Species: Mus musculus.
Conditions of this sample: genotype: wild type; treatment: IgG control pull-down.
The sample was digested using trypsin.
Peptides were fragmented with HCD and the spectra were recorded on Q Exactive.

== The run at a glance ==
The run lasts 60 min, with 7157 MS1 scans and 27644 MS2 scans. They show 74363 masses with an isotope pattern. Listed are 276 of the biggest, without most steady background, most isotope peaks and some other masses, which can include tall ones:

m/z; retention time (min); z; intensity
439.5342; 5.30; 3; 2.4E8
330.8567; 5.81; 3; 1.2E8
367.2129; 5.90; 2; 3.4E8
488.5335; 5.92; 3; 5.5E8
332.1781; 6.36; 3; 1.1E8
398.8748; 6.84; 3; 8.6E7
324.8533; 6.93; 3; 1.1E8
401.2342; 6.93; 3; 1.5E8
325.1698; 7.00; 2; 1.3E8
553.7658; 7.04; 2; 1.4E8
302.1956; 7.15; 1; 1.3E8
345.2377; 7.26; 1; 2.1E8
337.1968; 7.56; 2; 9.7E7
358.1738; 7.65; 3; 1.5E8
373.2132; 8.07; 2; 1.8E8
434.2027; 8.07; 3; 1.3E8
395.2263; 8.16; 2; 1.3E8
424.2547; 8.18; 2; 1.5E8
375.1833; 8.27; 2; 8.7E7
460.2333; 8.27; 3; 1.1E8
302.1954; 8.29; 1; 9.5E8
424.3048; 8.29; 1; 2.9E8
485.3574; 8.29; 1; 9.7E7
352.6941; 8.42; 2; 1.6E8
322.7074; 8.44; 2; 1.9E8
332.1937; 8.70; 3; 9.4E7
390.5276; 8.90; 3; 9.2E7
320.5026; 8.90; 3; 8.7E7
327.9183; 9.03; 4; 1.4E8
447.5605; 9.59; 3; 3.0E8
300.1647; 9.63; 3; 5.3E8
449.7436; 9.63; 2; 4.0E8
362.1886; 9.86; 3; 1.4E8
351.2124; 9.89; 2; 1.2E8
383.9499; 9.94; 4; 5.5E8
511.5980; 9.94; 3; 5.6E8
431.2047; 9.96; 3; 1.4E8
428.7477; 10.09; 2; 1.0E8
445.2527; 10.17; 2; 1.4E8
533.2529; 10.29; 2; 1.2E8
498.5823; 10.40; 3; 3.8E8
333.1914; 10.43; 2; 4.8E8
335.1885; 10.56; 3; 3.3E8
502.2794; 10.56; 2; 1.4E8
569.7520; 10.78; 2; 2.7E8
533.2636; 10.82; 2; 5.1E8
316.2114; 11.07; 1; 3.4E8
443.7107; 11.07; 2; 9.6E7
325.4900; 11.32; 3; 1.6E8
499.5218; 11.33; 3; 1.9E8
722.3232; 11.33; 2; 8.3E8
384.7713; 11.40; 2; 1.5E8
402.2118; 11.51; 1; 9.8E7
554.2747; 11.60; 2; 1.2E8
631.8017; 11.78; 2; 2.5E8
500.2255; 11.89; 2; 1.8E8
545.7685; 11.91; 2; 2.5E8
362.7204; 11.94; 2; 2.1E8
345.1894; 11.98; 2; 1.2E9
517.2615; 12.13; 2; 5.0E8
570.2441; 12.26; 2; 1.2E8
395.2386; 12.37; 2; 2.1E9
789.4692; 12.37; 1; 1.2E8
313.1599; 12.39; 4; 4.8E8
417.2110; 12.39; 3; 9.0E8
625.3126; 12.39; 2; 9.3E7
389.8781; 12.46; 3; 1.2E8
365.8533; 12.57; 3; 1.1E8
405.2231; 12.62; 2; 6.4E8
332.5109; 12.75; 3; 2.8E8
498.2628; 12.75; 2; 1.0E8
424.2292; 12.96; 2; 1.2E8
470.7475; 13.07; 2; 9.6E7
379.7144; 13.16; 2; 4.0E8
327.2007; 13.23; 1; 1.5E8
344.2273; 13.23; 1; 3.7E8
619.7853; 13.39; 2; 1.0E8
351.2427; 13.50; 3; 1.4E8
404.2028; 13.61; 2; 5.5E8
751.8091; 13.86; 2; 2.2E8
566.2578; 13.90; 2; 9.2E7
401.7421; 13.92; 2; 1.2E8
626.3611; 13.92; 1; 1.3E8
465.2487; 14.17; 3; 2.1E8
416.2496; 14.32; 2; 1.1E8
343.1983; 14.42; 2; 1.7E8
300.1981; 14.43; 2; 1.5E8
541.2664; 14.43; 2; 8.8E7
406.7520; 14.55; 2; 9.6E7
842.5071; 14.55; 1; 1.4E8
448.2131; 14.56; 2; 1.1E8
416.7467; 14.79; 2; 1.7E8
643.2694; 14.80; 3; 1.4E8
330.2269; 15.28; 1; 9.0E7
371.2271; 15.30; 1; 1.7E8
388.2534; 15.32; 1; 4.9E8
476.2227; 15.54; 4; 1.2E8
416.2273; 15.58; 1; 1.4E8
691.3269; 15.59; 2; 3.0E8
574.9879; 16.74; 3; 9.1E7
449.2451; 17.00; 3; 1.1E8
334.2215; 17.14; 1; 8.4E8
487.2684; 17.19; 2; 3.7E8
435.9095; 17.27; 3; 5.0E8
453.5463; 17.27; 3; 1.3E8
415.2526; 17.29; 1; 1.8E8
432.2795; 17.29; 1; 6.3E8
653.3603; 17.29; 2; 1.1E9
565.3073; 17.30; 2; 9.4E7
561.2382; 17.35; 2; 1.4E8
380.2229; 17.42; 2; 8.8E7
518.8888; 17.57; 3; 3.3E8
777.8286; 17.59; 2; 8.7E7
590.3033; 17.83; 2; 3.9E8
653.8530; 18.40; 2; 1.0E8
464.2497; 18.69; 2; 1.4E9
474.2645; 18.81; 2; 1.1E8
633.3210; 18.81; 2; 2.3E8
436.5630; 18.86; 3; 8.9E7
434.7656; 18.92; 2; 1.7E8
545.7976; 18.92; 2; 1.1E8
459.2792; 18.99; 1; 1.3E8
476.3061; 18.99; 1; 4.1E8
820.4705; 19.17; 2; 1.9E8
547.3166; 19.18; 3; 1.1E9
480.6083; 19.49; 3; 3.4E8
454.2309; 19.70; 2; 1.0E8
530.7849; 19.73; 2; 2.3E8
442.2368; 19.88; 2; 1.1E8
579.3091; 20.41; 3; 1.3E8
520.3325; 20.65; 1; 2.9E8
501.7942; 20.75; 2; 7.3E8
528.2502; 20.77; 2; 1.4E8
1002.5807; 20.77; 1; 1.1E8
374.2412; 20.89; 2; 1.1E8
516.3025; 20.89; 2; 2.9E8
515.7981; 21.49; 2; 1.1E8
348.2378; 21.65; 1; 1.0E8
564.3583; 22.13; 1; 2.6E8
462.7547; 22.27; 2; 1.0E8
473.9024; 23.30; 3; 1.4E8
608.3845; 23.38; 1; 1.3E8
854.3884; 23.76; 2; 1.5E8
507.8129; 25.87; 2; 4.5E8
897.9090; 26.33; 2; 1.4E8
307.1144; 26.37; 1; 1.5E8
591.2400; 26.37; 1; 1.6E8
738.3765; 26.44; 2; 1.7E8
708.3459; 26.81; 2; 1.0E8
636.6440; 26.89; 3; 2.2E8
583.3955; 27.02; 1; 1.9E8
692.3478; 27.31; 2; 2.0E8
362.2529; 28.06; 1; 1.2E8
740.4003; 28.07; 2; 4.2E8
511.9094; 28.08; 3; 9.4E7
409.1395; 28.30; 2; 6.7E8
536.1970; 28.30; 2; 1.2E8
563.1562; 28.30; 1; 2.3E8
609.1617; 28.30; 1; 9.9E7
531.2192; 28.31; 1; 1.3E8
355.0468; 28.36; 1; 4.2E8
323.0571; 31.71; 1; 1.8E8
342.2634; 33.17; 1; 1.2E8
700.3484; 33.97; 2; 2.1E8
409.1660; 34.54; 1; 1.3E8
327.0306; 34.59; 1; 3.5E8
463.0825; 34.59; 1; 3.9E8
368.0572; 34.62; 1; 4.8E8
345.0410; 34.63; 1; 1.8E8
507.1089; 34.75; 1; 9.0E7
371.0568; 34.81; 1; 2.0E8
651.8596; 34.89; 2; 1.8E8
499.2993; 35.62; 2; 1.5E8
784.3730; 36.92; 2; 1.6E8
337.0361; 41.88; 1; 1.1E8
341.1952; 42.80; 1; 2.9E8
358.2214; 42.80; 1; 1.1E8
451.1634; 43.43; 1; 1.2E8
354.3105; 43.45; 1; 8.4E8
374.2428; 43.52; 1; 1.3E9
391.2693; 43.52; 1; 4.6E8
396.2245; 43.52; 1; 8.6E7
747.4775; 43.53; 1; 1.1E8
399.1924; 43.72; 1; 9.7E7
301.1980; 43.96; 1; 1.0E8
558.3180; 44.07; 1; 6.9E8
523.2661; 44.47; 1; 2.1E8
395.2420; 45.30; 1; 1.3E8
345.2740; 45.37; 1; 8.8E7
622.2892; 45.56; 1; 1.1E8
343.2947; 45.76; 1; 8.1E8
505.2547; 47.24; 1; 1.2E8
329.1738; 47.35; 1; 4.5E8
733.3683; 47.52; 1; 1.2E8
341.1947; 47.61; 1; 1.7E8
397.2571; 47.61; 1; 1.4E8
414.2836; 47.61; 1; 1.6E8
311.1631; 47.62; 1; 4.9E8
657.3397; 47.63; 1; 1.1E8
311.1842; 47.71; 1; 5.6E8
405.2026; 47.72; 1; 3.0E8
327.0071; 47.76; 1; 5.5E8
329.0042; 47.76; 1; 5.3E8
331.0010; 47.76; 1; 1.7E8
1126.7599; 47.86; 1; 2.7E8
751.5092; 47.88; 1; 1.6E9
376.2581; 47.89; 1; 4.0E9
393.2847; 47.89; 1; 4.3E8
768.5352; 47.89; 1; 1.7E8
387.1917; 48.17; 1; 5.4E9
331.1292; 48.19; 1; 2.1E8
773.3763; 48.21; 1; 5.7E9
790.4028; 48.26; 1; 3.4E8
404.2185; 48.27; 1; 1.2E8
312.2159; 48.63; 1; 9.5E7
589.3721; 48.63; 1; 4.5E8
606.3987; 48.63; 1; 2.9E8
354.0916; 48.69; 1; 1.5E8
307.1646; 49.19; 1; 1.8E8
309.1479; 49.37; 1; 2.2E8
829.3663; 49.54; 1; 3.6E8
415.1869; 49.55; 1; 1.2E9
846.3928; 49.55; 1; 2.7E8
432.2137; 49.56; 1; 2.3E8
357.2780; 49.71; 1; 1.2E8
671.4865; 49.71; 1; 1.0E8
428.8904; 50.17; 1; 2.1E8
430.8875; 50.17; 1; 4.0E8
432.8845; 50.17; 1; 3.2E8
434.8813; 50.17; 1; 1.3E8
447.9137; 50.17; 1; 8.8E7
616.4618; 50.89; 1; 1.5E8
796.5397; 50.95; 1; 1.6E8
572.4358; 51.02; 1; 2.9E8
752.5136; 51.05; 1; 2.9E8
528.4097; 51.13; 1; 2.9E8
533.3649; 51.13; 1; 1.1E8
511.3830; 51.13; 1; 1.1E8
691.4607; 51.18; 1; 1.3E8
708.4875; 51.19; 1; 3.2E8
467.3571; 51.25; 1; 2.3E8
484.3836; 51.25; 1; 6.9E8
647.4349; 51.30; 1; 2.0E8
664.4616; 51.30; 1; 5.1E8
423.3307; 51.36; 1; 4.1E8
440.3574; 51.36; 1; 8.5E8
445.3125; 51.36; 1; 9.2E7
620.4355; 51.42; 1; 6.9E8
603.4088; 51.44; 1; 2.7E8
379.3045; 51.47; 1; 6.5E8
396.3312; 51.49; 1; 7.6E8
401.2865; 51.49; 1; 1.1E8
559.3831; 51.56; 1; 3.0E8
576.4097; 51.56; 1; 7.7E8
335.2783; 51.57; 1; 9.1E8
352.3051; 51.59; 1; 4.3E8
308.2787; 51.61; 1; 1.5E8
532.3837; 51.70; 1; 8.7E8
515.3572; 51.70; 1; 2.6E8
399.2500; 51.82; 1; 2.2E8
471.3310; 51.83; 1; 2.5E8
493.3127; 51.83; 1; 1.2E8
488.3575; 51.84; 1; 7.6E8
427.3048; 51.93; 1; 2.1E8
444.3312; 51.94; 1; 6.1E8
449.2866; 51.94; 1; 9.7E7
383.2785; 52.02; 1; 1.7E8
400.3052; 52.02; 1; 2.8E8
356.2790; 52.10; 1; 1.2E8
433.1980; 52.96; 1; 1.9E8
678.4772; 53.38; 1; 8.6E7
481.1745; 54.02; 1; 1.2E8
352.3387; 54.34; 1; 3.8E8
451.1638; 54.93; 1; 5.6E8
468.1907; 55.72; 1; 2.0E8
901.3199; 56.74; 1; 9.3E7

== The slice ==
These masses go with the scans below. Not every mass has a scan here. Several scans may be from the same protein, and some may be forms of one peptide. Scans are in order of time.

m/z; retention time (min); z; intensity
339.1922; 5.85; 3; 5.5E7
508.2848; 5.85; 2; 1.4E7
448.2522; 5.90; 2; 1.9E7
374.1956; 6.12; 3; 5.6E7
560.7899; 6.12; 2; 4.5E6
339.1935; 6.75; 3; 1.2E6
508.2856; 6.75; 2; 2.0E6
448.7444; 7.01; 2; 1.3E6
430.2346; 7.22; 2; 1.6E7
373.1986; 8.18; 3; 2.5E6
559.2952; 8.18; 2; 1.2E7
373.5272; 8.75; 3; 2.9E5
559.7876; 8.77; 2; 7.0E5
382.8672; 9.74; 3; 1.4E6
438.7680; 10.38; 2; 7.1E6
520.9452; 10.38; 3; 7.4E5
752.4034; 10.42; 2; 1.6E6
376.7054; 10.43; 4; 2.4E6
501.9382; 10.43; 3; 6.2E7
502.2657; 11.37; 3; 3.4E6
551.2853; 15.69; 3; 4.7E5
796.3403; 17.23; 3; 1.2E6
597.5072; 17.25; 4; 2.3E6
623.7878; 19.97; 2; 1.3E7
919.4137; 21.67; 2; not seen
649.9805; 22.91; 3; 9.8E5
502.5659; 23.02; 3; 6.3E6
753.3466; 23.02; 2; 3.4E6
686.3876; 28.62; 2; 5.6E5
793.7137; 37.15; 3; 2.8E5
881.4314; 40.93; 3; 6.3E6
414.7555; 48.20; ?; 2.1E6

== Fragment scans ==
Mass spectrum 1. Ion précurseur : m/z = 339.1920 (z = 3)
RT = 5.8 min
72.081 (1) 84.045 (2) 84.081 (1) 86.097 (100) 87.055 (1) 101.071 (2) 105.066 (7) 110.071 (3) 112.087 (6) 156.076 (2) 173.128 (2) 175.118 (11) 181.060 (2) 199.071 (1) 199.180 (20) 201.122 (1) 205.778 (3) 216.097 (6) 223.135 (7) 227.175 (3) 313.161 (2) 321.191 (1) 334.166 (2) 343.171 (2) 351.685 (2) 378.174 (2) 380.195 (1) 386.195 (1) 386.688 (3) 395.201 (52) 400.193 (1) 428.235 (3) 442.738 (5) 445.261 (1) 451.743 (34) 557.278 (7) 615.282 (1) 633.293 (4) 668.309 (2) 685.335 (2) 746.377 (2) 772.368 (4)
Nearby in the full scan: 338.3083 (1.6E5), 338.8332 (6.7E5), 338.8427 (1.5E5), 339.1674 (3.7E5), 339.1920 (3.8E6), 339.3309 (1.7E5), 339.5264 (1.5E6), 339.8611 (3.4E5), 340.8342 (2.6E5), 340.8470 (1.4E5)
First choice: LLSQENRR (99%)
Matched peaks: 175.118 is y1 | 445.261 is y3 | 223.135 is y3 2+ | 351.685 is y5 2+ | 395.201 is y6 2+ | 451.743 is y7 2+ | 227.175 is b2 | 428.235 is y3-NH3 | 557.278 is y4-NH3 | 685.335 is y5-NH3 | 343.171 is y5-NH3 2+ | 772.368 is y6-NH3 | 386.195 is y6-H2O 2+ | 386.688 is y6-NH3 2+ | 442.738 is y7-H2O 2+ | 199.180 is a2 | 173.128 is int. LS-CO | 201.122 is int. LS | 216.097 is int. SQ | 400.193 is int. ENR | 84.045 is imm(E-H2O) | 86.097 is imm(L/I) | 87.055 is imm(N) | 101.071 is imm(Q) | 112.087 is imm(R-NH3)

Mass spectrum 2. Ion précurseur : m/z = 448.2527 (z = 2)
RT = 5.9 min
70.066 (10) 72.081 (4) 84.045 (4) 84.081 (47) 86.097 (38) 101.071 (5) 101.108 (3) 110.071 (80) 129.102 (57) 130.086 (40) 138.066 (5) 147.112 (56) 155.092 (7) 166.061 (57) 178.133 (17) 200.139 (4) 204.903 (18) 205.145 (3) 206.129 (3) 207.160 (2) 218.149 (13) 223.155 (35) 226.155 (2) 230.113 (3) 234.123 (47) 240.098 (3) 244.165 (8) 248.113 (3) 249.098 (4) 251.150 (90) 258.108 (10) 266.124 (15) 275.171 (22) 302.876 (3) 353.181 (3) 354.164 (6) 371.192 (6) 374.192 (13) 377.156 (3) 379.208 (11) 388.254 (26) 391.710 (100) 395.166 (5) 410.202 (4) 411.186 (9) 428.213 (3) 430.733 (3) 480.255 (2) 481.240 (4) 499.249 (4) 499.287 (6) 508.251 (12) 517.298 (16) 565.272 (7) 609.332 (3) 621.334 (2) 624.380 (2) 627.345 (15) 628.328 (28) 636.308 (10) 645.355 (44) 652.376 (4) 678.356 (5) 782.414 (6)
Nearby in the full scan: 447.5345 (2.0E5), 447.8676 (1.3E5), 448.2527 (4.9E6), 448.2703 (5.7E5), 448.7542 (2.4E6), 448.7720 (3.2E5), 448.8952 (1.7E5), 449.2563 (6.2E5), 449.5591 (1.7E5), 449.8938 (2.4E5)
First choice: LHQELGAK (99%)
Matched peaks: 147.112 is y1 | 218.149 is y2 | 275.171 is y3 | 388.254 is y4 | 517.298 is y5 | 645.355 is y6 | 782.414 is y7 | 391.710 is y7 2+ | 251.150 is b2 | 379.208 is b3 | 508.251 is b4 | 621.334 is b5 | 678.356 is b6 | 129.102 is y1-H2O | 130.086 is y1-NH3 | 200.139 is y2-H2O | 499.287 is y5-H2O | 627.345 is y6-H2O | 628.328 is y6-NH3 | 223.155 is a2 | 480.255 is a4 | 230.113 is int. QE-CO | 240.098 is int. QE-H2O | 258.108 is int. QE | 266.124 is int. HQ | 353.181 is int. QEL-H2O | 371.192 is int. QEL | 377.156 is int. HQE-H2O | 395.166 is int. HQE | 428.213 is int. QELG | 84.045 is imm(E-H2O) | 84.081 is imm(K-NH3) | 86.097 is imm(L/I) | 101.071 is imm(Q) | 101.108 is imm(K) | 110.071 is imm(H)

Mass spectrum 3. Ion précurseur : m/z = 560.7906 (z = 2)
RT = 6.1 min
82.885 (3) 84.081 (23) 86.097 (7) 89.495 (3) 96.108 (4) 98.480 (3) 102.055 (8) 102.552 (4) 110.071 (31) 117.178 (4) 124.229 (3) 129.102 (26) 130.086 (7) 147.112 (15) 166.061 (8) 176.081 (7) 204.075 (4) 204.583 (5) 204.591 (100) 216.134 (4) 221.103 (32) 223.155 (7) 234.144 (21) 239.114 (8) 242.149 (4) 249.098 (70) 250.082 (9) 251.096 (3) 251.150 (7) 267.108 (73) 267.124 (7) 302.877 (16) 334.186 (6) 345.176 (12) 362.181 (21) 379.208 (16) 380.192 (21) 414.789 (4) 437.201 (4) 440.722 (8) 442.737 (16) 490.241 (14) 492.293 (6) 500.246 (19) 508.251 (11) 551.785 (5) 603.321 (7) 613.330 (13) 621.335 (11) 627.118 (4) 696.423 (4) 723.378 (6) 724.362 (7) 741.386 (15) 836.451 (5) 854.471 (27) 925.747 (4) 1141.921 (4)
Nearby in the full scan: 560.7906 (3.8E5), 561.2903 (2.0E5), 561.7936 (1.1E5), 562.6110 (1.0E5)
First choice: EHIQLHESK (99%)
Matched peaks: 147.112 is y1 | 234.144 is y2 | 500.246 is y4 | 613.330 is y5 | 741.386 is y6 | 854.471 is y7 | 267.108 is b2 | 380.192 is b3 | 508.251 is b4 | 621.335 is b5 | 129.102 is y1-H2O | 130.086 is y1-NH3 | 216.134 is y2-H2O | 345.176 is y3-H2O | 723.378 is y6-H2O | 724.362 is y6-NH3 | 249.098 is b2-H2O | 362.181 is b3-H2O | 490.241 is b4-H2O | 603.321 is b5-H2O | 102.055 is a1 | 239.114 is a2 | 551.785 is prec-H2O 2+ | 223.155 is int. HI-CO | 242.149 is int. IQ | 251.150 is int. HI | 379.208 is int. HIQ | 492.293 is int. HIQL | 84.081 is imm(K-NH3) | 86.097 is imm(L/I) | 110.071 is imm(H)

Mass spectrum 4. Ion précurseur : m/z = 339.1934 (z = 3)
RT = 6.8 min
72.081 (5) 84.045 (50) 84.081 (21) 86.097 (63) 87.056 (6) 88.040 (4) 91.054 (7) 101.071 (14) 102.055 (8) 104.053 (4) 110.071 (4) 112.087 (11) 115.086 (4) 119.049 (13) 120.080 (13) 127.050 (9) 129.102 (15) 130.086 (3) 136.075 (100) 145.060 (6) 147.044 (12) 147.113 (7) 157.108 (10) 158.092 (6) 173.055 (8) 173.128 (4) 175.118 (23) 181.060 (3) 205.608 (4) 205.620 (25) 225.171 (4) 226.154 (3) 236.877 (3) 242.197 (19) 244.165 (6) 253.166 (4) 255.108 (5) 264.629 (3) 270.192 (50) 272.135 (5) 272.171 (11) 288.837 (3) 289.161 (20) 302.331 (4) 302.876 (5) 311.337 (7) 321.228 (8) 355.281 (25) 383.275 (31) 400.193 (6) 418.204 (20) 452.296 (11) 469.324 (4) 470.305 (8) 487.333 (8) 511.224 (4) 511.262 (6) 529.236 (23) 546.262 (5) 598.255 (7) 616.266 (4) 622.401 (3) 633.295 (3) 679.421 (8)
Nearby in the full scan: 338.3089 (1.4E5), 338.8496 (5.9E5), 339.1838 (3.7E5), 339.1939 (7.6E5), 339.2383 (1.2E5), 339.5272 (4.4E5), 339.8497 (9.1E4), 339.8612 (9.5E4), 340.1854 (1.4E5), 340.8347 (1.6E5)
First choice: RLLSQENR (99%)
Matched peaks: 175.118 is y1 | 289.161 is y2 | 418.204 is y3 | 546.262 is y4 | 633.295 is y5 | 270.192 is b2 | 383.275 is b3 | 470.305 is b4 | 157.108 is y1-H2O | 158.092 is y1-NH3 | 272.135 is y2-NH3 | 400.193 is y3-H2O | 529.236 is y4-NH3 | 264.629 is y4-H2O 2+ | 616.266 is y5-NH3 | 253.166 is b2-NH3 | 452.296 is b4-H2O | 242.197 is a2 | 355.281 is a3 | 84.045 is imm(E-H2O) | 86.097 is imm(L/I) | 87.056 is imm(N) | 101.071 is imm(Q) | 102.055 is imm(E) | 112.087 is imm(R-NH3)

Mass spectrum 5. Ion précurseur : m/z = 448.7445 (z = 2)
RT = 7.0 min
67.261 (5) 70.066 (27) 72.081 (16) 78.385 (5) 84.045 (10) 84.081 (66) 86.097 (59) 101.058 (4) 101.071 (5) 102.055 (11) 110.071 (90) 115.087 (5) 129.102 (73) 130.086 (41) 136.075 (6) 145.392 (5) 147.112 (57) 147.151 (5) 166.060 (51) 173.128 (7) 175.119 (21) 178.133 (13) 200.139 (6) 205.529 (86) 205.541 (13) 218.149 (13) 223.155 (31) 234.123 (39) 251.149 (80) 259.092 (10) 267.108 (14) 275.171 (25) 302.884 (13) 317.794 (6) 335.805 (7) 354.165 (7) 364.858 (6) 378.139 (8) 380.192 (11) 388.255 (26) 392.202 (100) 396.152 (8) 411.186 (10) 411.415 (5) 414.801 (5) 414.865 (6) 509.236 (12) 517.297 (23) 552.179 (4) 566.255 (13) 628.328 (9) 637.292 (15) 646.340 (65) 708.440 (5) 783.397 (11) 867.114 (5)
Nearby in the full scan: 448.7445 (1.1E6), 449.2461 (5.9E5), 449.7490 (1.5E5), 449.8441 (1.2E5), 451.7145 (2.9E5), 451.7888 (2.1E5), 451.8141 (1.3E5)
Compared with scan 2, the neutral mass is about 0.98 Da heavier. Shared peaks include scan 2's b2, y1, y2, y3, y4 and y5. Shifted by that mass, divided by the ion's charge: that scan's b3 to 380.192, b4 to 509.236, y6 to 646.340, y7 to 783.397, y7 2+ to 392.202.
First choice: LHQ(deam)ELGAK (99%)
Matched peaks: 147.112 is y1 | 218.149 is y2 | 275.171 is y3 | 388.255 is y4 | 517.297 is y5 | 646.340 is y6 | 783.397 is y7 | 392.202 is y7 2+ | 251.149 is b2 | 380.192 is b3 | 509.236 is b4 | 129.102 is y1-H2O | 130.086 is y1-NH3 | 200.139 is y2-H2O | 628.328 is y6-H2O | 223.155 is a2 | 259.092 is int. Q(deam)E | 267.108 is int. HQ(deam) | 378.139 is int. HQ(deam)E-H2O | 396.152 is int. HQ(deam)E | 84.045 is imm(E-H2O) | 84.081 is imm(K-NH3) | 86.097 is imm(L/I) | 102.055 is imm(E) | 110.071 is imm(H)

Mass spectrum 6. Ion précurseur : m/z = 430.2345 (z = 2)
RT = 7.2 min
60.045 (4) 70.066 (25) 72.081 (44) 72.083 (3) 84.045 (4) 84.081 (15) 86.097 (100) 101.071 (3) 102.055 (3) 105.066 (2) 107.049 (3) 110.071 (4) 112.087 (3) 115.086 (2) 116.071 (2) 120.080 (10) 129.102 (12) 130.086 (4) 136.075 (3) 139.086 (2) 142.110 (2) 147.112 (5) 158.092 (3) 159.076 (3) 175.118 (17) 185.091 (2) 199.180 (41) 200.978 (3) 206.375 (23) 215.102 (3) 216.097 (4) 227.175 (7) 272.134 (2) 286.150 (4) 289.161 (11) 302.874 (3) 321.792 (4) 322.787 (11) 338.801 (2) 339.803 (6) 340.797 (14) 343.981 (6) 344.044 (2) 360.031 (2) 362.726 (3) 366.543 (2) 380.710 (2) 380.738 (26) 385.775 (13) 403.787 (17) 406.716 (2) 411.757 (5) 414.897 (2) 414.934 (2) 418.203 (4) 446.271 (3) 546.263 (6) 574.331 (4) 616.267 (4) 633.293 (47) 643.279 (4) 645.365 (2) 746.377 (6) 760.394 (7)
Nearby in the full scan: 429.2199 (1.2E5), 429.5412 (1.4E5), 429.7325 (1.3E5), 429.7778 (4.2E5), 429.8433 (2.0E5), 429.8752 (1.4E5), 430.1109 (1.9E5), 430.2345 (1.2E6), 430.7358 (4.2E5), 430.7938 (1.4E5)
Relative to scan 1, the neutral mass is about 156.10 Da lighter. The peaks in common include scan 1's b2 and y1. Shifted by that mass: that scan's y3 to 289.161 (y2 here).
First choice: LLSQENR (99%)
Matched peaks: 175.118 is y1 | 289.161 is y2 | 418.203 is y3 | 546.263 is y4 | 633.293 is y5 | 746.377 is y6 | 227.175 is b2 | 158.092 is y1-NH3 | 272.134 is y2-NH3 | 616.267 is y5-NH3 | 199.180 is a2 | 216.097 is int. SQ | 60.045 is imm(S) | 84.045 is imm(E-H2O) | 86.097 is imm(L/I) | 101.071 is imm(Q) | 102.055 is imm(E) | 112.087 is imm(R-NH3)

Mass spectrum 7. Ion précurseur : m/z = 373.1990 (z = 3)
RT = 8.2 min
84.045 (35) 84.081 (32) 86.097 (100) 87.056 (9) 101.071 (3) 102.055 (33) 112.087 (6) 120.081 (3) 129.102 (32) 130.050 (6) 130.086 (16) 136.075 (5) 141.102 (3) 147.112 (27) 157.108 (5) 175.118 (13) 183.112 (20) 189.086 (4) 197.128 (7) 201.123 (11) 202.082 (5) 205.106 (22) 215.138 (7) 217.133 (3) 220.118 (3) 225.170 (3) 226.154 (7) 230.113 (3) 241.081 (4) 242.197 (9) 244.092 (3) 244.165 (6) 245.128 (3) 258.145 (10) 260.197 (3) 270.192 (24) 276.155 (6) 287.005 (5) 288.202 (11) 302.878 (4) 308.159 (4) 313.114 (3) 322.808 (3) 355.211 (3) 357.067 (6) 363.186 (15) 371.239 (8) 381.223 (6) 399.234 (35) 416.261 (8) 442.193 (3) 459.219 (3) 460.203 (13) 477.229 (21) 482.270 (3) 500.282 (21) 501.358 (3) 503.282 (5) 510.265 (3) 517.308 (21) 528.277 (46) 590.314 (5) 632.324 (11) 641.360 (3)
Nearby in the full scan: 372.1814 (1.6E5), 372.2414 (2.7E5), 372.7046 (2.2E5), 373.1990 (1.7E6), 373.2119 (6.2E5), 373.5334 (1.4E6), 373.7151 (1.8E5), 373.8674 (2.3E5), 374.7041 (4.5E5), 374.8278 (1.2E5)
First choice: RLEELNSEK (99%)
Matched peaks: 147.112 is y1 | 276.155 is y2 | 363.186 is y3 | 477.229 is y4 | 590.314 is y5 | 270.192 is b2 | 399.234 is b3 | 528.277 is b4 | 641.360 is b5 | 129.102 is y1-H2O | 130.086 is y1-NH3 | 258.145 is y2-H2O | 459.219 is y4-H2O | 460.203 is y4-NH3 | 230.113 is y4-H2O 2+ | 381.223 is b3-H2O | 510.265 is b4-H2O | 242.197 is a2 | 371.239 is a3 | 500.282 is a4 | 202.082 is int. NS | 84.045 is imm(E-H2O) | 84.081 is imm(K-NH3) | 86.097 is imm(L/I) | 87.056 is imm(N) | 102.055 is imm(E) | 112.087 is imm(R-NH3)

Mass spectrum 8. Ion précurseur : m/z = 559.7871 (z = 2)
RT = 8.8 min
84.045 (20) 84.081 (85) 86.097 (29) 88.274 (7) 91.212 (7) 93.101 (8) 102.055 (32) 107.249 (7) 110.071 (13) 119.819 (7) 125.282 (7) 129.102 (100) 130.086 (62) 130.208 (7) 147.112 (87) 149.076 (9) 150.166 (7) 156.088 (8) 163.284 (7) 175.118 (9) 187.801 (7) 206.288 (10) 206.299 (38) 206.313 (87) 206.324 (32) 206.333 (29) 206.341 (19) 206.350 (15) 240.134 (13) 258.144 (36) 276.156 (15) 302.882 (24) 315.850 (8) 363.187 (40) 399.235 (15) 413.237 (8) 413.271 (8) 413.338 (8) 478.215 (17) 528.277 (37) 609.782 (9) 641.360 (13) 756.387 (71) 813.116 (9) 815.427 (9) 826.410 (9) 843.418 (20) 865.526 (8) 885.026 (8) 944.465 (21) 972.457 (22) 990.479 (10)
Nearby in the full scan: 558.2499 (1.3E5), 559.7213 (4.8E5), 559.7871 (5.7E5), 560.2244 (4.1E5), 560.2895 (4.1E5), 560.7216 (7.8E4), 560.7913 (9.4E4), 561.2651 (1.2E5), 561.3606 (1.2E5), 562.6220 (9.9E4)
Compared with scan 7, this peptide measures about 0.98 Da heavier. Shared peaks include scan 7's b3, b4, b5, y1, y2 and y3. Shifted by that mass: that scan's y4 to 478.215.
First choice: RLEELN(deam)SEK (99%)
Matched peaks: 147.112 is y1 | 276.156 is y2 | 363.187 is y3 | 478.215 is y4 | 399.235 is b3 | 528.277 is b4 | 641.360 is b5 | 756.387 is b6 | 843.418 is b7 | 972.457 is b8 | 129.102 is y1-H2O | 130.086 is y1-NH3 | 258.144 is y2-H2O | 815.427 is a7 | 944.465 is a8 | 84.045 is imm(E-H2O) | 84.081 is imm(K-NH3) | 86.097 is imm(L/I) | 102.055 is imm(E)

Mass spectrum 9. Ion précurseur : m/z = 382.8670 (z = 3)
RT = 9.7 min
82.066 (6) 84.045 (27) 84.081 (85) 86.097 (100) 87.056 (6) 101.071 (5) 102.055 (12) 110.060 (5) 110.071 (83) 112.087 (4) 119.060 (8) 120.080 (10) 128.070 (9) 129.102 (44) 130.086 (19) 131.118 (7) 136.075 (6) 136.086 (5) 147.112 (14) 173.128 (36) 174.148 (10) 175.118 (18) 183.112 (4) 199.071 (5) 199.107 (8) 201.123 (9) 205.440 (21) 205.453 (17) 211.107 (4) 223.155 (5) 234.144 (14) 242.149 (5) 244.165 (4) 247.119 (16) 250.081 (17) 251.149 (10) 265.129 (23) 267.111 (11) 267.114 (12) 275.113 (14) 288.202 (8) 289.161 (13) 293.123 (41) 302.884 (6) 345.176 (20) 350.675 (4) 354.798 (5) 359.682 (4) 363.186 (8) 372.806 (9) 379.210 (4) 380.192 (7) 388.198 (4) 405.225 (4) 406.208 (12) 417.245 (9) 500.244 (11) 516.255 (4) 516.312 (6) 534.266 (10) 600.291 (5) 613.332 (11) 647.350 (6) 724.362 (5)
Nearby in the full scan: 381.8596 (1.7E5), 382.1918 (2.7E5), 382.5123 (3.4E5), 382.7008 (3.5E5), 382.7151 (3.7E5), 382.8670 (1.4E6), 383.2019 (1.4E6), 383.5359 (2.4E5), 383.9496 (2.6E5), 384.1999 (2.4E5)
Against scan 3, the neutral mass is about 26.01 Da heavier. Recurring here: that scan's y1, y2, y4 and y5. Shifted by that mass: that scan's b2 to 293.123, b3 to 406.208, b4 to 534.266, b5 to 647.350.
First choice: (+26)-EHIQLHESK (70%)
Matched peaks: 147.112 is y1 | 234.144 is y2 | 363.186 is y3 | 500.244 is y4 | 613.332 is y5 | 293.123 is b2 | 406.208 is b3 | 534.266 is b4 | 647.350 is b5 | 129.102 is y1-H2O | 130.086 is y1-NH3 | 345.176 is y3-H2O | 724.362 is y6-NH3 | 275.113 is b2-H2O | 388.198 is b3-H2O | 516.255 is b4-H2O | 128.070 is a1 | 265.129 is a2 | 223.155 is int. HI-CO | 242.149 is int. IQ | 251.149 is int. HI | 379.210 is int. HIQ | 380.192 is int. LHE | 84.045 is imm(E-H2O) | 84.081 is imm(K-NH3) | 86.097 is imm(L/I) | 101.071 is imm(Q) | 102.055 is imm(E) | 110.071 is imm(H)

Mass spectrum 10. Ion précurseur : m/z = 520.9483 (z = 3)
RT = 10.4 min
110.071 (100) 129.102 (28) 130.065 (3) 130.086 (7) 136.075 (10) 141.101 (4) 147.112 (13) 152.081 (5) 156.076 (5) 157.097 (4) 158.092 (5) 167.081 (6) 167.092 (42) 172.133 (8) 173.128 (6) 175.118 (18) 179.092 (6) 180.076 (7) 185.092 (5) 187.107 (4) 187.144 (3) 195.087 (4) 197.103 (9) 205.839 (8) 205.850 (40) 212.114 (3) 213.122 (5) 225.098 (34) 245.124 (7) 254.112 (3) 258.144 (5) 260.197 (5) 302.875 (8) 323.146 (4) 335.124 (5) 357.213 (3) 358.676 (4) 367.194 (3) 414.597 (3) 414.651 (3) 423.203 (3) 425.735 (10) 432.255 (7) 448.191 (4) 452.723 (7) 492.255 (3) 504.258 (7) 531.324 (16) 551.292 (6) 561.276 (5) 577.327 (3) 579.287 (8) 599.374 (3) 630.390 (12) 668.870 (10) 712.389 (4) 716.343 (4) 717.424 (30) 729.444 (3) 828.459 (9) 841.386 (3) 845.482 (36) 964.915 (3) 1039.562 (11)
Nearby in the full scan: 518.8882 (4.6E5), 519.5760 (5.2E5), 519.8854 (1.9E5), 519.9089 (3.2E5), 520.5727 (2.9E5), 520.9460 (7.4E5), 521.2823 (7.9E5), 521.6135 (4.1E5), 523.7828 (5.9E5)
First choice: HSPSIH(cam)QSVVAVSR (45%)
Matched peaks: 175.118 is y1 | 432.255 is y4 | 531.324 is y5 | 630.390 is y6 | 717.424 is y7 | 845.482 is y8 | 1039.562 is y9 | 668.870 is y12 2+ | 712.389 is y13 2+ | 225.098 is b2 | 716.343 is b6 | 358.676 is b6 2+ | 158.092 is y1-NH3 | 245.124 is y2-NH3 | 828.459 is y8-NH3 | 504.258 is b5-H2O | 197.103 is a2 | 157.097 is int. SP-CO | 167.081 is int. SP-H2O | 185.092 is int. SP | 187.107 is int. SV | 258.144 is int. AVS | 323.146 is int. H(cam)Q | 357.213 is int. SVVA | 492.255 is int. PSIH(cam) | 110.071 is imm(H)

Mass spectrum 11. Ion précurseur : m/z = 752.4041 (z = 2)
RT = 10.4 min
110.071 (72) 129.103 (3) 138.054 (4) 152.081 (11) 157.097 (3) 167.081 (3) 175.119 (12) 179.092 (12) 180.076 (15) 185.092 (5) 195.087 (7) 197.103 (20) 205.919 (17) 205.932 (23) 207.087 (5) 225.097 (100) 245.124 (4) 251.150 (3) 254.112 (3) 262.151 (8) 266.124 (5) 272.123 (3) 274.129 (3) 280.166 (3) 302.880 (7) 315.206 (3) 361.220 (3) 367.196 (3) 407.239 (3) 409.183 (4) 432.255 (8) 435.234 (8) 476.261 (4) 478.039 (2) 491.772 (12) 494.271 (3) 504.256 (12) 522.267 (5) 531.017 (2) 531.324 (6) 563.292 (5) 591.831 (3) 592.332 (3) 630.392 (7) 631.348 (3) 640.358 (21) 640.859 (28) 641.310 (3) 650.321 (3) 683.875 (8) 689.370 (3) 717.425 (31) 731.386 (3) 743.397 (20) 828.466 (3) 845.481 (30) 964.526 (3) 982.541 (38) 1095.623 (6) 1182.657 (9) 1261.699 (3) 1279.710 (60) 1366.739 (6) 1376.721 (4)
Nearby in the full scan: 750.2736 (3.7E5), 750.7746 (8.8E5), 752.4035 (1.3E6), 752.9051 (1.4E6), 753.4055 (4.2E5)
First choice: HSPSIHQSVVAVSR (99%)
Matched peaks: 175.119 is y1 | 262.151 is y2 | 361.220 is y3 | 432.255 is y4 | 531.324 is y5 | 630.392 is y6 | 717.425 is y7 | 845.481 is y8 | 982.541 is y9 | 491.772 is y9 2+ | 1095.623 is y10 | 1182.657 is y11 | 591.831 is y11 2+ | 1279.710 is y12 | 640.358 is y12 2+ | 1366.739 is y13 | 683.875 is y13 2+ | 225.097 is b2 | 409.183 is b4 | 522.267 is b5 | 245.124 is y2-NH3 | 964.526 is y9-H2O | 1261.699 is y12-H2O | 631.348 is y12-H2O 2+ | 207.087 is b2-H2O | 504.256 is b5-H2O | 641.310 is b6-H2O | 563.292 is b11-H2O 2+ | 197.103 is a2 | 494.271 is a5 | 743.397 is prec-H2O 2+ | 157.097 is int. SP-CO | 167.081 is int. SP-H2O | 185.092 is int. SP | 251.150 is int. IH | 254.112 is int. SPS-H2O | 266.124 is int. HQ | 272.123 is int. SPS | 435.234 is int. PSIH | 650.321 is int. PSIHQS | 110.071 is imm(H) | 592.332 is y11 2+ M+1 | 640.859 is y12 2+ M+1

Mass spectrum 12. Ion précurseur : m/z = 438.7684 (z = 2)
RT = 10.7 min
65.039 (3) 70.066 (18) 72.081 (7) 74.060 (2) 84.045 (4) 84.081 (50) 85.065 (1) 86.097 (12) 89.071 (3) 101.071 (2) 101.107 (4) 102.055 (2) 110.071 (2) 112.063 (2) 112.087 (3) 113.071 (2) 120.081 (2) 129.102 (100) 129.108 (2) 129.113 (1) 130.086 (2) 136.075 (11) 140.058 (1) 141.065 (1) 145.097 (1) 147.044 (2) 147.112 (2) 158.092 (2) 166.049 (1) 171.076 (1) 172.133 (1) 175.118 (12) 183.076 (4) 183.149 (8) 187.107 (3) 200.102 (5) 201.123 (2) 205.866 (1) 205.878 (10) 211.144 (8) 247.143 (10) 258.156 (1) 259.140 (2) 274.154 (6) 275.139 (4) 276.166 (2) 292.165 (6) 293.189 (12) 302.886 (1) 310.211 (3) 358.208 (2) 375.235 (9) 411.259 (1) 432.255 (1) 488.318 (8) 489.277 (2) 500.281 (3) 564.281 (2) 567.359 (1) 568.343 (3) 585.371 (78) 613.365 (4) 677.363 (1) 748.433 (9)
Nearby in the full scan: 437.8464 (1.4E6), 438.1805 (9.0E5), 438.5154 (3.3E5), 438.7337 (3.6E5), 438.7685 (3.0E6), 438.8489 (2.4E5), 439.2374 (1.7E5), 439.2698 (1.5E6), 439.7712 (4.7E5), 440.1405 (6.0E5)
First choice: KYPLVTR (99%)
Matched peaks: 175.118 is y1 | 276.166 is y2 | 375.235 is y3 | 488.318 is y4 | 585.371 is y5 | 293.189 is y5 2+ | 748.433 is y6 | 292.165 is b2 | 158.092 is y1-NH3 | 258.156 is y2-H2O | 259.140 is y2-NH3 | 358.208 is y3-NH3 | 567.359 is y5-H2O | 568.343 is y5-NH3 | 274.154 is b2-H2O | 275.139 is b2-NH3 | 101.107 is a1 | 183.149 is int. PL-CO | 201.123 is int. VT | 211.144 is int. PL | 310.211 is int. PLV | 411.259 is int. PLVT | 70.066 is imm(P) | 72.081 is imm(V) | 74.060 is imm(T) | 84.081 is imm(K-NH3) | 86.097 is imm(L/I) | 112.087 is imm(R-NH3) | 129.113 is imm(R) | 136.075 is imm(Y)

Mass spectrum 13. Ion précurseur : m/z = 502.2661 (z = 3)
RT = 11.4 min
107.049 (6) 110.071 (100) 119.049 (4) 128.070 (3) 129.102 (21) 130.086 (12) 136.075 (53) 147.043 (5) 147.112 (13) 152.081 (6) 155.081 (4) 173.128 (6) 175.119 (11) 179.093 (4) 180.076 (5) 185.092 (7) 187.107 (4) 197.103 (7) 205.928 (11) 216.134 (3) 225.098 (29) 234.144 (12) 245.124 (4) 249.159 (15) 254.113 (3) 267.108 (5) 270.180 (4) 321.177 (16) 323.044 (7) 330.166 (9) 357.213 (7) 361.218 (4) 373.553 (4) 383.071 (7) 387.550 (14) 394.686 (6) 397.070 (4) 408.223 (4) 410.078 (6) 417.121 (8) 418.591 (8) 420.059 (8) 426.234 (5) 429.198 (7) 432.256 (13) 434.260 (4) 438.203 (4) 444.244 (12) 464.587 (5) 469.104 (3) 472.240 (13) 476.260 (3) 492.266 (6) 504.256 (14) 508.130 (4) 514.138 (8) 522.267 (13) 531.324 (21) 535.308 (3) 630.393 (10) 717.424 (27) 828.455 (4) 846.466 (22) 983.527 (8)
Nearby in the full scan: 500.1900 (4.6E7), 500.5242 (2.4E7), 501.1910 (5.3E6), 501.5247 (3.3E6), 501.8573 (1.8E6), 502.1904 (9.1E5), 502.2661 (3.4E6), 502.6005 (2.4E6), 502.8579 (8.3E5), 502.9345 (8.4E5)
Compared with scan 11, this peptide measures about 0.98 Da heavier. The peaks in common include that scan's b2, b5, y1, y3, y4, y5, y6 and y7. Shifted by that mass, divided by the ion's charge: scan 11's y8 to 846.466, y9 to 983.527, y9 2+ to 492.266.
First choice: HSPSIHQ(deam)SVVAVSR (99%)
Matched peaks: 175.119 is y1 | 361.218 is y3 | 432.256 is y4 | 531.324 is y5 | 630.393 is y6 | 717.424 is y7 | 846.466 is y8 | 983.527 is y9 | 492.266 is y9 2+ | 225.098 is b2 | 522.267 is b5 | 330.166 is b6 2+ | 394.686 is b7 2+ | 438.203 is b8 2+ | 245.124 is y2-NH3 | 828.455 is y8-H2O | 504.256 is b5-H2O | 429.198 is b8-H2O 2+ | 197.103 is a2 | 185.092 is int. SP | 187.107 is int. SV | 267.108 is int. HQ(deam) | 270.180 is int. VVA | 357.213 is int. SVVA | 110.071 is imm(H)

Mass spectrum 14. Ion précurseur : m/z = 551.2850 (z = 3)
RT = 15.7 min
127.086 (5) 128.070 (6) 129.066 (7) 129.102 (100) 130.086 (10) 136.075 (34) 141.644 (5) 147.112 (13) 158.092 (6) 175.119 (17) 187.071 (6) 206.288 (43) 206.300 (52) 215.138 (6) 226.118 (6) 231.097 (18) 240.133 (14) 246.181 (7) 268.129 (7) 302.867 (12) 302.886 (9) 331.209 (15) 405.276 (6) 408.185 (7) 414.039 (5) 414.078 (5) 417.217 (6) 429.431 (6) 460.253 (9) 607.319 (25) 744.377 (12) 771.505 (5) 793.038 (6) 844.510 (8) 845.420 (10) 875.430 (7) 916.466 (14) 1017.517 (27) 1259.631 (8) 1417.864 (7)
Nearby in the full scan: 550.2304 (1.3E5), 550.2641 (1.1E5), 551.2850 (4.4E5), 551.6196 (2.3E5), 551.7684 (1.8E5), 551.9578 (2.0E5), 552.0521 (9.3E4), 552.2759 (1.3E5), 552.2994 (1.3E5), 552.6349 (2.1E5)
First choice: KYTEITATHFQ(deam)GVR (99%)
Matched peaks: 175.119 is y1 | 331.209 is y3 | 460.253 is y4 | 607.319 is y5 | 744.377 is y6 | 845.420 is y7 | 916.466 is y8 | 1017.517 is y9 | 1259.631 is y11 | 158.092 is y1-NH3 | 136.075 is imm(Y)

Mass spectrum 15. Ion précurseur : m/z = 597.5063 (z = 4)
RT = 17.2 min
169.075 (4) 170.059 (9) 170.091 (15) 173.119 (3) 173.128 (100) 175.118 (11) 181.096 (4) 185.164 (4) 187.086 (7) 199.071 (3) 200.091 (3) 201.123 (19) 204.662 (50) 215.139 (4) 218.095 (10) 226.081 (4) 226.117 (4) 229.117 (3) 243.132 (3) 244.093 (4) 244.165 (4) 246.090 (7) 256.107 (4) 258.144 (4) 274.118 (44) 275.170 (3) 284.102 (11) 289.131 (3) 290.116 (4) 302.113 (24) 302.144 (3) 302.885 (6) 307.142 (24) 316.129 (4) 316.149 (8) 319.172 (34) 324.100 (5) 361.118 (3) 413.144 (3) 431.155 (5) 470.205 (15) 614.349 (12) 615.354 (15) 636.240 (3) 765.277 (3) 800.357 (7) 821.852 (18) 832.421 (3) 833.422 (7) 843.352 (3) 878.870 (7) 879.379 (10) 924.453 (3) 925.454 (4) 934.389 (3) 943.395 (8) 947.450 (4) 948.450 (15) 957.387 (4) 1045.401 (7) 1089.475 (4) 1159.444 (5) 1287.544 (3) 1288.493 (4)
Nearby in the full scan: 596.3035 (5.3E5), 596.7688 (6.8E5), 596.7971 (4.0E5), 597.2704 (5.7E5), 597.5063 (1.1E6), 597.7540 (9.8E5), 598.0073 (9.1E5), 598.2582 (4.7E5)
First choice: SLDWENPTEREDDSDKYC(cam)K (99%)
Matched peaks: 307.142 is y2 | 470.205 is y3 | 800.357 is y6 | 1159.444 is y9 | 821.852 is y13 2+ | 878.870 is y14 2+ | 943.395 is y15 2+ | 201.123 is b2 | 316.149 is b3 | 289.131 is y2-H2O | 290.116 is y2-NH3 | 934.389 is y15-H2O 2+ | 173.128 is a2 | 413.144 is int. DWE-H2O | 431.155 is int. DWE | 879.379 is y14 2+ M+1

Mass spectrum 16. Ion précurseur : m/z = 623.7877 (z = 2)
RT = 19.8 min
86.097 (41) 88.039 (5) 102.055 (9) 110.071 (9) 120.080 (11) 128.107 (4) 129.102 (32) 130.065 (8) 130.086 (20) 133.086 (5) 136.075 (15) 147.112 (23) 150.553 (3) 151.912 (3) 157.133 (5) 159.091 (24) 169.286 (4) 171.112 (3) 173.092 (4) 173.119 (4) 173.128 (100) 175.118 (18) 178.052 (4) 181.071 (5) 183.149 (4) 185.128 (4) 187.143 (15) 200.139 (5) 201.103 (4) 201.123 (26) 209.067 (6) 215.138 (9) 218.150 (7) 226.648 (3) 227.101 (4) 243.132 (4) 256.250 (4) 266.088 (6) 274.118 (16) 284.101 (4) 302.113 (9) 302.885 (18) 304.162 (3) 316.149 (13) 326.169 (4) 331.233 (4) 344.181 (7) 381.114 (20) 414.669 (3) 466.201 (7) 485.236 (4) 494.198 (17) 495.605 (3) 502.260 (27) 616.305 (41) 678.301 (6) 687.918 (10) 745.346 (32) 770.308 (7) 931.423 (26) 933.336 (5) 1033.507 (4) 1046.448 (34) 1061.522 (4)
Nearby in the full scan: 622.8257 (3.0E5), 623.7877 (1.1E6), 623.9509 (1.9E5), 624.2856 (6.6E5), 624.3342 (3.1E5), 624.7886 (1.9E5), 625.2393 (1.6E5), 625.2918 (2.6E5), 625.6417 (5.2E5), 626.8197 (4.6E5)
First choice: SLDWENPTER (99%)
Matched peaks: 175.118 is y1 | 304.162 is y2 | 502.260 is y4 | 616.305 is y5 | 745.346 is y6 | 931.423 is y7 | 1046.448 is y8 | 201.123 is b2 | 316.149 is b3 | 485.236 is y4-NH3 | 173.128 is a2 | 274.118 is int. DW-CO | 302.113 is int. DW | 86.097 is imm(L/I) | 88.039 is imm(D) | 102.055 is imm(E) | 159.091 is imm(W)

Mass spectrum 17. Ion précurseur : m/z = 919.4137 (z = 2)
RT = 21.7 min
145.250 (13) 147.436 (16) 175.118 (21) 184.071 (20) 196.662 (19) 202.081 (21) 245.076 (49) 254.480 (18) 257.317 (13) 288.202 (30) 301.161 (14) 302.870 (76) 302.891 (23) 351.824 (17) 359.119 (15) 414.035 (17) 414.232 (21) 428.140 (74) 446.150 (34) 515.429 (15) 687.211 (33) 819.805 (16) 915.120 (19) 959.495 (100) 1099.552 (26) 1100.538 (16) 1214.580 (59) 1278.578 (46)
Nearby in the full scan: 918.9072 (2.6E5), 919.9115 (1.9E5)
First choice: DENSIN(deam)GM(ox)PNMTVELR via the M+1 peak (90%)
Matched peaks: 175.118 is y1 | 288.202 is y2 | 959.495 is y8 | 1278.578 is y11 | 245.076 is b2 | 359.119 is b3 | 446.150 is b4 | 1099.552 is y10-CH4SO | 1214.580 is y11-CH4SO | 428.140 is b4-H2O | 184.071 is int. NS-H2O | 202.081 is int. NS

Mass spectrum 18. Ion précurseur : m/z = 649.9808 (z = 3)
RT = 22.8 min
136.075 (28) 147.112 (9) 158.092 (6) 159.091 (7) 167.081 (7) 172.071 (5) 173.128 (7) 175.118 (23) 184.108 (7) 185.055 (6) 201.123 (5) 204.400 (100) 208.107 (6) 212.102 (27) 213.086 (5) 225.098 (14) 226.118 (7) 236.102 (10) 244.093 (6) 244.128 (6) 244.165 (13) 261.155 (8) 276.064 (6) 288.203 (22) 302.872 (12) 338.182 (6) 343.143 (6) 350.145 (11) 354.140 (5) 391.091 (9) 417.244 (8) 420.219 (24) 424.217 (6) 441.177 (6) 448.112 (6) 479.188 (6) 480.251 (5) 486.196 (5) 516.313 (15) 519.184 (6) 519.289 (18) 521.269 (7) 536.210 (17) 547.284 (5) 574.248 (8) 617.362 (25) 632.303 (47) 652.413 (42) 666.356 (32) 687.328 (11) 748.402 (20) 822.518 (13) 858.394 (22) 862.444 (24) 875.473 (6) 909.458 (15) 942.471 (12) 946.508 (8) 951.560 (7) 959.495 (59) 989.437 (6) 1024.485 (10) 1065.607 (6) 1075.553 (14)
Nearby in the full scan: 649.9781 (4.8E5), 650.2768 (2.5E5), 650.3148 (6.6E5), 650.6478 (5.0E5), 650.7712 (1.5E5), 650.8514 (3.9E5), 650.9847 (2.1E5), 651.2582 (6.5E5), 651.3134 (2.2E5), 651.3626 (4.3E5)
First choice: KDENSINGMPNMTVELR (99%)
Matched peaks: 175.118 is y1 | 288.203 is y2 | 417.244 is y3 | 516.313 is y4 | 617.362 is y5 | 748.402 is y6 | 862.444 is y7 | 959.495 is y8 | 480.251 is y8 2+ | 244.128 is b2 | 574.248 is b5 | 687.328 is b6 | 858.394 is b8 | 989.437 is b9 | 158.092 is y1-NH3 | 942.471 is y8-NH3 | 226.118 is b2-H2O | 343.143 is int. MPN

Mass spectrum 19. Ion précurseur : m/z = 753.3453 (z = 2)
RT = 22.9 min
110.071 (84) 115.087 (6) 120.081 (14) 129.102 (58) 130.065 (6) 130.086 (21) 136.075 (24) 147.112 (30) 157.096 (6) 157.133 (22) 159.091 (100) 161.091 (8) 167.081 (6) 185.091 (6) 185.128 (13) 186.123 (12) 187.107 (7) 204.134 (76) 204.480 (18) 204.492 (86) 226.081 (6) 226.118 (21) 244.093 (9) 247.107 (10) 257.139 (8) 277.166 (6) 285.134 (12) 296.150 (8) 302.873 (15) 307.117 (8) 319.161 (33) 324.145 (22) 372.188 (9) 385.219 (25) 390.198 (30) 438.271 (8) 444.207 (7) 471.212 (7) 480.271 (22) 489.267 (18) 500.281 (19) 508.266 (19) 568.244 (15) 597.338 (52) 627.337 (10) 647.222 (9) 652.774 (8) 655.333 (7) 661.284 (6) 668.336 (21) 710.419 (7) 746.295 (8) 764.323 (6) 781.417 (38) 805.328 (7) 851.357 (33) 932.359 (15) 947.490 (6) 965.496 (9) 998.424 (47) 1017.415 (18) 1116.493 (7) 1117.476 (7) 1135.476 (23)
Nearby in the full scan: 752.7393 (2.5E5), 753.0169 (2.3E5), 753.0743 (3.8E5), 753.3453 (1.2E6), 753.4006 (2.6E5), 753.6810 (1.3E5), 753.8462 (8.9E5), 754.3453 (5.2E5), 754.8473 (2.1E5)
First choice: ALWHFSC(cam)DVADGK (99%)
Matched peaks: 147.112 is y1 | 204.134 is y2 | 319.161 is y3 | 390.198 is y4 | 489.267 is y5 | 764.323 is y7 | 851.357 is y8 | 998.424 is y9 | 1135.476 is y10 | 568.244 is y10 2+ | 661.284 is y11 2+ | 185.128 is b2 | 508.266 is b4 | 655.333 is b5 | 1017.415 is b8 | 1116.493 is b9 | 129.102 is y1-H2O | 130.086 is y1-NH3 | 186.123 is y2-H2O | 187.107 is y2-NH3 | 372.188 is y4-H2O | 1117.476 is y10-H2O | 652.774 is y11-NH3 2+ | 157.133 is a2 | 480.271 is a4 | 627.337 is a5 | 244.093 is int. ADG | 257.139 is int. HF-CO | 285.134 is int. HF | 296.150 is int. WH-CO | 324.145 is int. WH | 471.212 is int. WHF | 110.071 is imm(H) | 120.081 is imm(F) | 159.091 is imm(W)

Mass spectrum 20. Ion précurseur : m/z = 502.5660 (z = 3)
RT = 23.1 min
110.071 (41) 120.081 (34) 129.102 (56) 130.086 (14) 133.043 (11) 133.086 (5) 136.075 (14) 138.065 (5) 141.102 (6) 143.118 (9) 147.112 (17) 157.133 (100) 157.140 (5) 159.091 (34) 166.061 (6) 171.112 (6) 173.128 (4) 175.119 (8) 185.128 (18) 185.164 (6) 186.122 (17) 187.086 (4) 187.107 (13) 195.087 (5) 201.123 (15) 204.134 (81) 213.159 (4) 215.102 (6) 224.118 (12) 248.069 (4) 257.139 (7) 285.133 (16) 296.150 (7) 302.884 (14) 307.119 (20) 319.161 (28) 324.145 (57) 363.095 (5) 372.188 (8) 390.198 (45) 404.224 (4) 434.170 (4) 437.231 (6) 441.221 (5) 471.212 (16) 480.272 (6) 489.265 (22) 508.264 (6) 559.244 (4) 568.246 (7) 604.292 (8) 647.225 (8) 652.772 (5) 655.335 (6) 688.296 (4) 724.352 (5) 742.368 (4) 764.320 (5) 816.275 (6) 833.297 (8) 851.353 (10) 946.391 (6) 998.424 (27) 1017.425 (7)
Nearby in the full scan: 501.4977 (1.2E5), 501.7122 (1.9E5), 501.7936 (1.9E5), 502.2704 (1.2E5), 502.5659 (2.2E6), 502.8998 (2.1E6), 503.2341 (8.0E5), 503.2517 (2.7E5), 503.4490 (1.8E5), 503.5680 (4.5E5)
Same neutral mass as scan 19, at another charge and at about the same time. Shared peaks include scan 19's y2, y3, y4, y5, y7, y8, y9 and y10 2+.
First choice: ALWHFSC(cam)DVADGK (99%)
Matched peaks: 147.112 is y1 | 204.134 is y2 | 319.161 is y3 | 390.198 is y4 | 489.265 is y5 | 604.292 is y6 | 764.320 is y7 | 851.353 is y8 | 998.424 is y9 | 568.246 is y10 2+ | 185.128 is b2 | 508.264 is b4 | 655.335 is b5 | 742.368 is b6 | 1017.425 is b8 | 129.102 is y1-H2O | 130.086 is y1-NH3 | 186.122 is y2-H2O | 187.107 is y2-NH3 | 372.188 is y4-H2O | 187.086 is y4-NH3 2+ | 559.244 is y10-H2O 2+ | 652.772 is y11-NH3 2+ | 724.352 is b6-H2O | 157.133 is a2 | 480.272 is a4 | 143.118 is int. VA-CO | 171.112 is int. VA | 215.102 is int. DV | 248.069 is int. SC(cam) | 257.139 is int. HF-CO | 285.133 is int. HF | 296.150 is int. WH-CO | 324.145 is int. WH | 363.095 is int. SC(cam)D | 437.231 is int. LWH | 471.212 is int. WHF | 110.071 is imm(H) | 120.081 is imm(F) | 133.043 is imm(C(cam)) | 159.091 is imm(W)

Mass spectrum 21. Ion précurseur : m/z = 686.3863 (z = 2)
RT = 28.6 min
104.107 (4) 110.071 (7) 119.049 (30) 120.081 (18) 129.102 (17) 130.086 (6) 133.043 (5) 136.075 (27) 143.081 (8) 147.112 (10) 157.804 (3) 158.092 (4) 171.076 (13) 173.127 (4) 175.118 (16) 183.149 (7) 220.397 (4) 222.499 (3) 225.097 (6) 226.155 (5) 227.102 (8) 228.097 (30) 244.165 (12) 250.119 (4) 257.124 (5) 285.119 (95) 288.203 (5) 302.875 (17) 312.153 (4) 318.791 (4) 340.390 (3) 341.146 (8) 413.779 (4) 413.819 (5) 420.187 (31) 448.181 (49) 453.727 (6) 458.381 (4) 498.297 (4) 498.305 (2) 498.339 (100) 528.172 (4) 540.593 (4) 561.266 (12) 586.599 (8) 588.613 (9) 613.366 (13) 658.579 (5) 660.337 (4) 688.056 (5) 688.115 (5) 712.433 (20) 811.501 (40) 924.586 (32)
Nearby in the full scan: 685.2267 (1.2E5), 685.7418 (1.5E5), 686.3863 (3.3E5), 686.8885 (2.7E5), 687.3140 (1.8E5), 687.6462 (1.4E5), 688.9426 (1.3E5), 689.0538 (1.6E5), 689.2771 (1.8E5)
First choice: (+26)-SGGGYIVVDPILR (90%)
Matched peaks: 175.118 is y1 | 288.203 is y2 | 498.339 is y4 | 613.366 is y5 | 712.433 is y6 | 811.501 is y7 | 924.586 is y8 | 171.076 is b2 | 228.097 is b3 | 285.119 is b4 | 448.181 is b5 | 561.266 is b6 | 660.337 is b7 | 158.092 is y1-NH3 | 143.081 is a2 | 257.124 is a4 | 420.187 is a5 | 312.153 is int. VDP | 136.075 is imm(Y)

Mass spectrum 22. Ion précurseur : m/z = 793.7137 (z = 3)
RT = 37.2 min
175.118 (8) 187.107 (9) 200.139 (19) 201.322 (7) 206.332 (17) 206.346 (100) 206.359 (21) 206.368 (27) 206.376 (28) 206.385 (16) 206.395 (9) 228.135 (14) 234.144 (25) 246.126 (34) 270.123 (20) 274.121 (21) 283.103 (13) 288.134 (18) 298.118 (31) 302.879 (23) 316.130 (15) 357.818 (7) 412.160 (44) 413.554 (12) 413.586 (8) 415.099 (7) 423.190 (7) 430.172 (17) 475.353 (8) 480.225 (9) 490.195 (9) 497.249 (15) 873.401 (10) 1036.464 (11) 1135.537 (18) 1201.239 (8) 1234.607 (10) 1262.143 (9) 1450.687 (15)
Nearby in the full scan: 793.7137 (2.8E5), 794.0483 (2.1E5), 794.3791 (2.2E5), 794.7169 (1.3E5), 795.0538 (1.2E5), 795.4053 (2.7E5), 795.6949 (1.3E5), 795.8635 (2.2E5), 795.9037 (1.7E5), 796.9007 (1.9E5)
First choice: EWNILC(cam)ITDVVYNHTATN(deam)SK (55%) or EWNILC(cam)ITDVVYN(deam)HTATNSK (30%)
Matched peaks under the best match: 234.144 is y2 | 873.401 is y8 | 1036.464 is y9 | 1135.537 is y10 | 1234.607 is y11 | 1450.687 is y13 | 316.130 is b2 | 430.172 is b3 | 298.118 is b2-H2O | 412.160 is b3-H2O | 288.134 is a2 | 490.195 is int. C(cam)ITD

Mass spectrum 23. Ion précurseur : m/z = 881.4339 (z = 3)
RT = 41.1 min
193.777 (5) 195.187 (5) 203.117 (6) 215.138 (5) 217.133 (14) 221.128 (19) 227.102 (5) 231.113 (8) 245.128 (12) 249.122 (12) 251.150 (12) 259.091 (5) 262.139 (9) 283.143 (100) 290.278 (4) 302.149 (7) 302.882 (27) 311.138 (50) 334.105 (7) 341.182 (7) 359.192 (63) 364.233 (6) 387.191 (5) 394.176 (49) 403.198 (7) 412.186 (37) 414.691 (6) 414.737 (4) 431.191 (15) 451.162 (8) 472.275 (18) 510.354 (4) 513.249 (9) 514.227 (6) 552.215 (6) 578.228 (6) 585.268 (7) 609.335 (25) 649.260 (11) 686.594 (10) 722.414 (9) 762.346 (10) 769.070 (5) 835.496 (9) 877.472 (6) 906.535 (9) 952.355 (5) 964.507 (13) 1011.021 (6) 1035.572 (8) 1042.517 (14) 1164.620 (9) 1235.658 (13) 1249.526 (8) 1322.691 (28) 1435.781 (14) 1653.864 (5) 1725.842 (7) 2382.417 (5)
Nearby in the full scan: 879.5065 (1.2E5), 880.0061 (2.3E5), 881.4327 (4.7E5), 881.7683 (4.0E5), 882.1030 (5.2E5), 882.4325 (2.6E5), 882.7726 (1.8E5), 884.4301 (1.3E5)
First choice: YFTFPFGEM(ox)ALSAEEALIHLPDK (99%)
Matched peaks: 262.139 is y2 | 359.192 is y3 | 472.275 is y4 | 609.335 is y5 | 722.414 is y6 | 835.496 is y7 | 906.535 is y8 | 1035.572 is y9 | 1164.620 is y10 | 1235.658 is y11 | 1322.691 is y12 | 1435.781 is y13 | 1653.864 is y15 | 1042.517 is y19 2+ | 311.138 is b2 | 412.186 is b3 | 341.182 is y3-H2O | 394.176 is b3-H2O | 283.143 is a2 | 217.133 is int. FP-CO | 221.128 is int. FT-CO | 231.113 is int. FT-H2O | 245.128 is int. FP | 249.122 is int. FT | 251.150 is int. IH | 259.091 is int. EE | 302.149 is int. PFG | 334.105 is int. GEM(ox) | 364.233 is int. LIH | 431.191 is int. PFGE | 578.228 is int. PFGEM(ox) | 649.260 is int. PFGEM(ox)A

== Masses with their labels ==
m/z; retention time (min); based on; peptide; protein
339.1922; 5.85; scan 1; LLSQENRR; Agl
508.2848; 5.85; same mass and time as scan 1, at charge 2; LLSQENRR; Agl
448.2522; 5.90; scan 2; LHQELGAK; Agl
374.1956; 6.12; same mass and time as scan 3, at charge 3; EHIQLHESK; Agl
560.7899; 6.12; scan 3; EHIQLHESK; Agl
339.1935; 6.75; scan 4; RLLSQENR; Agl
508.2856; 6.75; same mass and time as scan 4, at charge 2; RLLSQENR; Agl
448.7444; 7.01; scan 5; LHQ(deam)ELGAK; Agl
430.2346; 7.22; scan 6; LLSQENR; Agl
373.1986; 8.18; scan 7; RLEELNSEK; Agl
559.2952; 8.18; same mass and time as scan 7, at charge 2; RLEELNSEK; Agl
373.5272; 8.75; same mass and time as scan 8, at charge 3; RLEELN(deam)SEK; Agl
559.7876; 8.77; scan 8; RLEELN(deam)SEK; Agl
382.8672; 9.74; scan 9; (+26)-EHIQLHESK (uncertain); Agl, if the peptide is right
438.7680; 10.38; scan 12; KYPLVTR; Agl
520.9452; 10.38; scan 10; HSPSIH(cam)QSVVAVSR (only a guess); Agl, if the peptide is right
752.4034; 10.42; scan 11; HSPSIHQSVVAVSR; Agl
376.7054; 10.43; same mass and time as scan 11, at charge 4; HSPSIHQSVVAVSR; Agl
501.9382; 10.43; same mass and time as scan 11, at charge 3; HSPSIHQSVVAVSR; Agl
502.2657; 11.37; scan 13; HSPSIHQ(deam)SVVAVSR; Agl
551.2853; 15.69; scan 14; KYTEITATHFQ(deam)GVR; Agl
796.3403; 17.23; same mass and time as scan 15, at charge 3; SLDWENPTEREDDSDKYC(cam)K; Agl
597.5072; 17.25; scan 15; SLDWENPTEREDDSDKYC(cam)K; Agl
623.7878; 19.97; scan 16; SLDWENPTER; Agl
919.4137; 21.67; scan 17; DENSIN(deam)GM(ox)PNMTVELR via the M+1 peak; Agl
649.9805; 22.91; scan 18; KDENSINGMPNMTVELR; Agl
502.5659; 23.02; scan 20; ALWHFSC(cam)DVADGK; Agl
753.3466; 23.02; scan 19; ALWHFSC(cam)DVADGK; Agl
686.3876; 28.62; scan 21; (+26)-SGGGYIVVDPILR; Agl
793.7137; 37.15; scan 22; EWNILC(cam)ITDVVYNHTATN(deam)SK (site uncertain); Agl
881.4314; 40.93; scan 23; YFTFPFGEM(ox)ALSAEEALIHLPDK; Agl
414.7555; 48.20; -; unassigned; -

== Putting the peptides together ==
- Scans 1, 2, 3, 4, 5, 6, 7, 8, 11, 12, 13, 14, 15, 16, 17, 18, 19, 20, 21, 22 and 23: 17 peptides of Glycogen debranching enzyme (Agl, F8VPN4). These scans cover residues 64-82, 102-114, 207-226, 253-265, 315-323, 377-385, 422-451, 511-524, 708-715, 735-748 and 791-816 of its 1532 residues. Scans 9 and 10 may belong here too.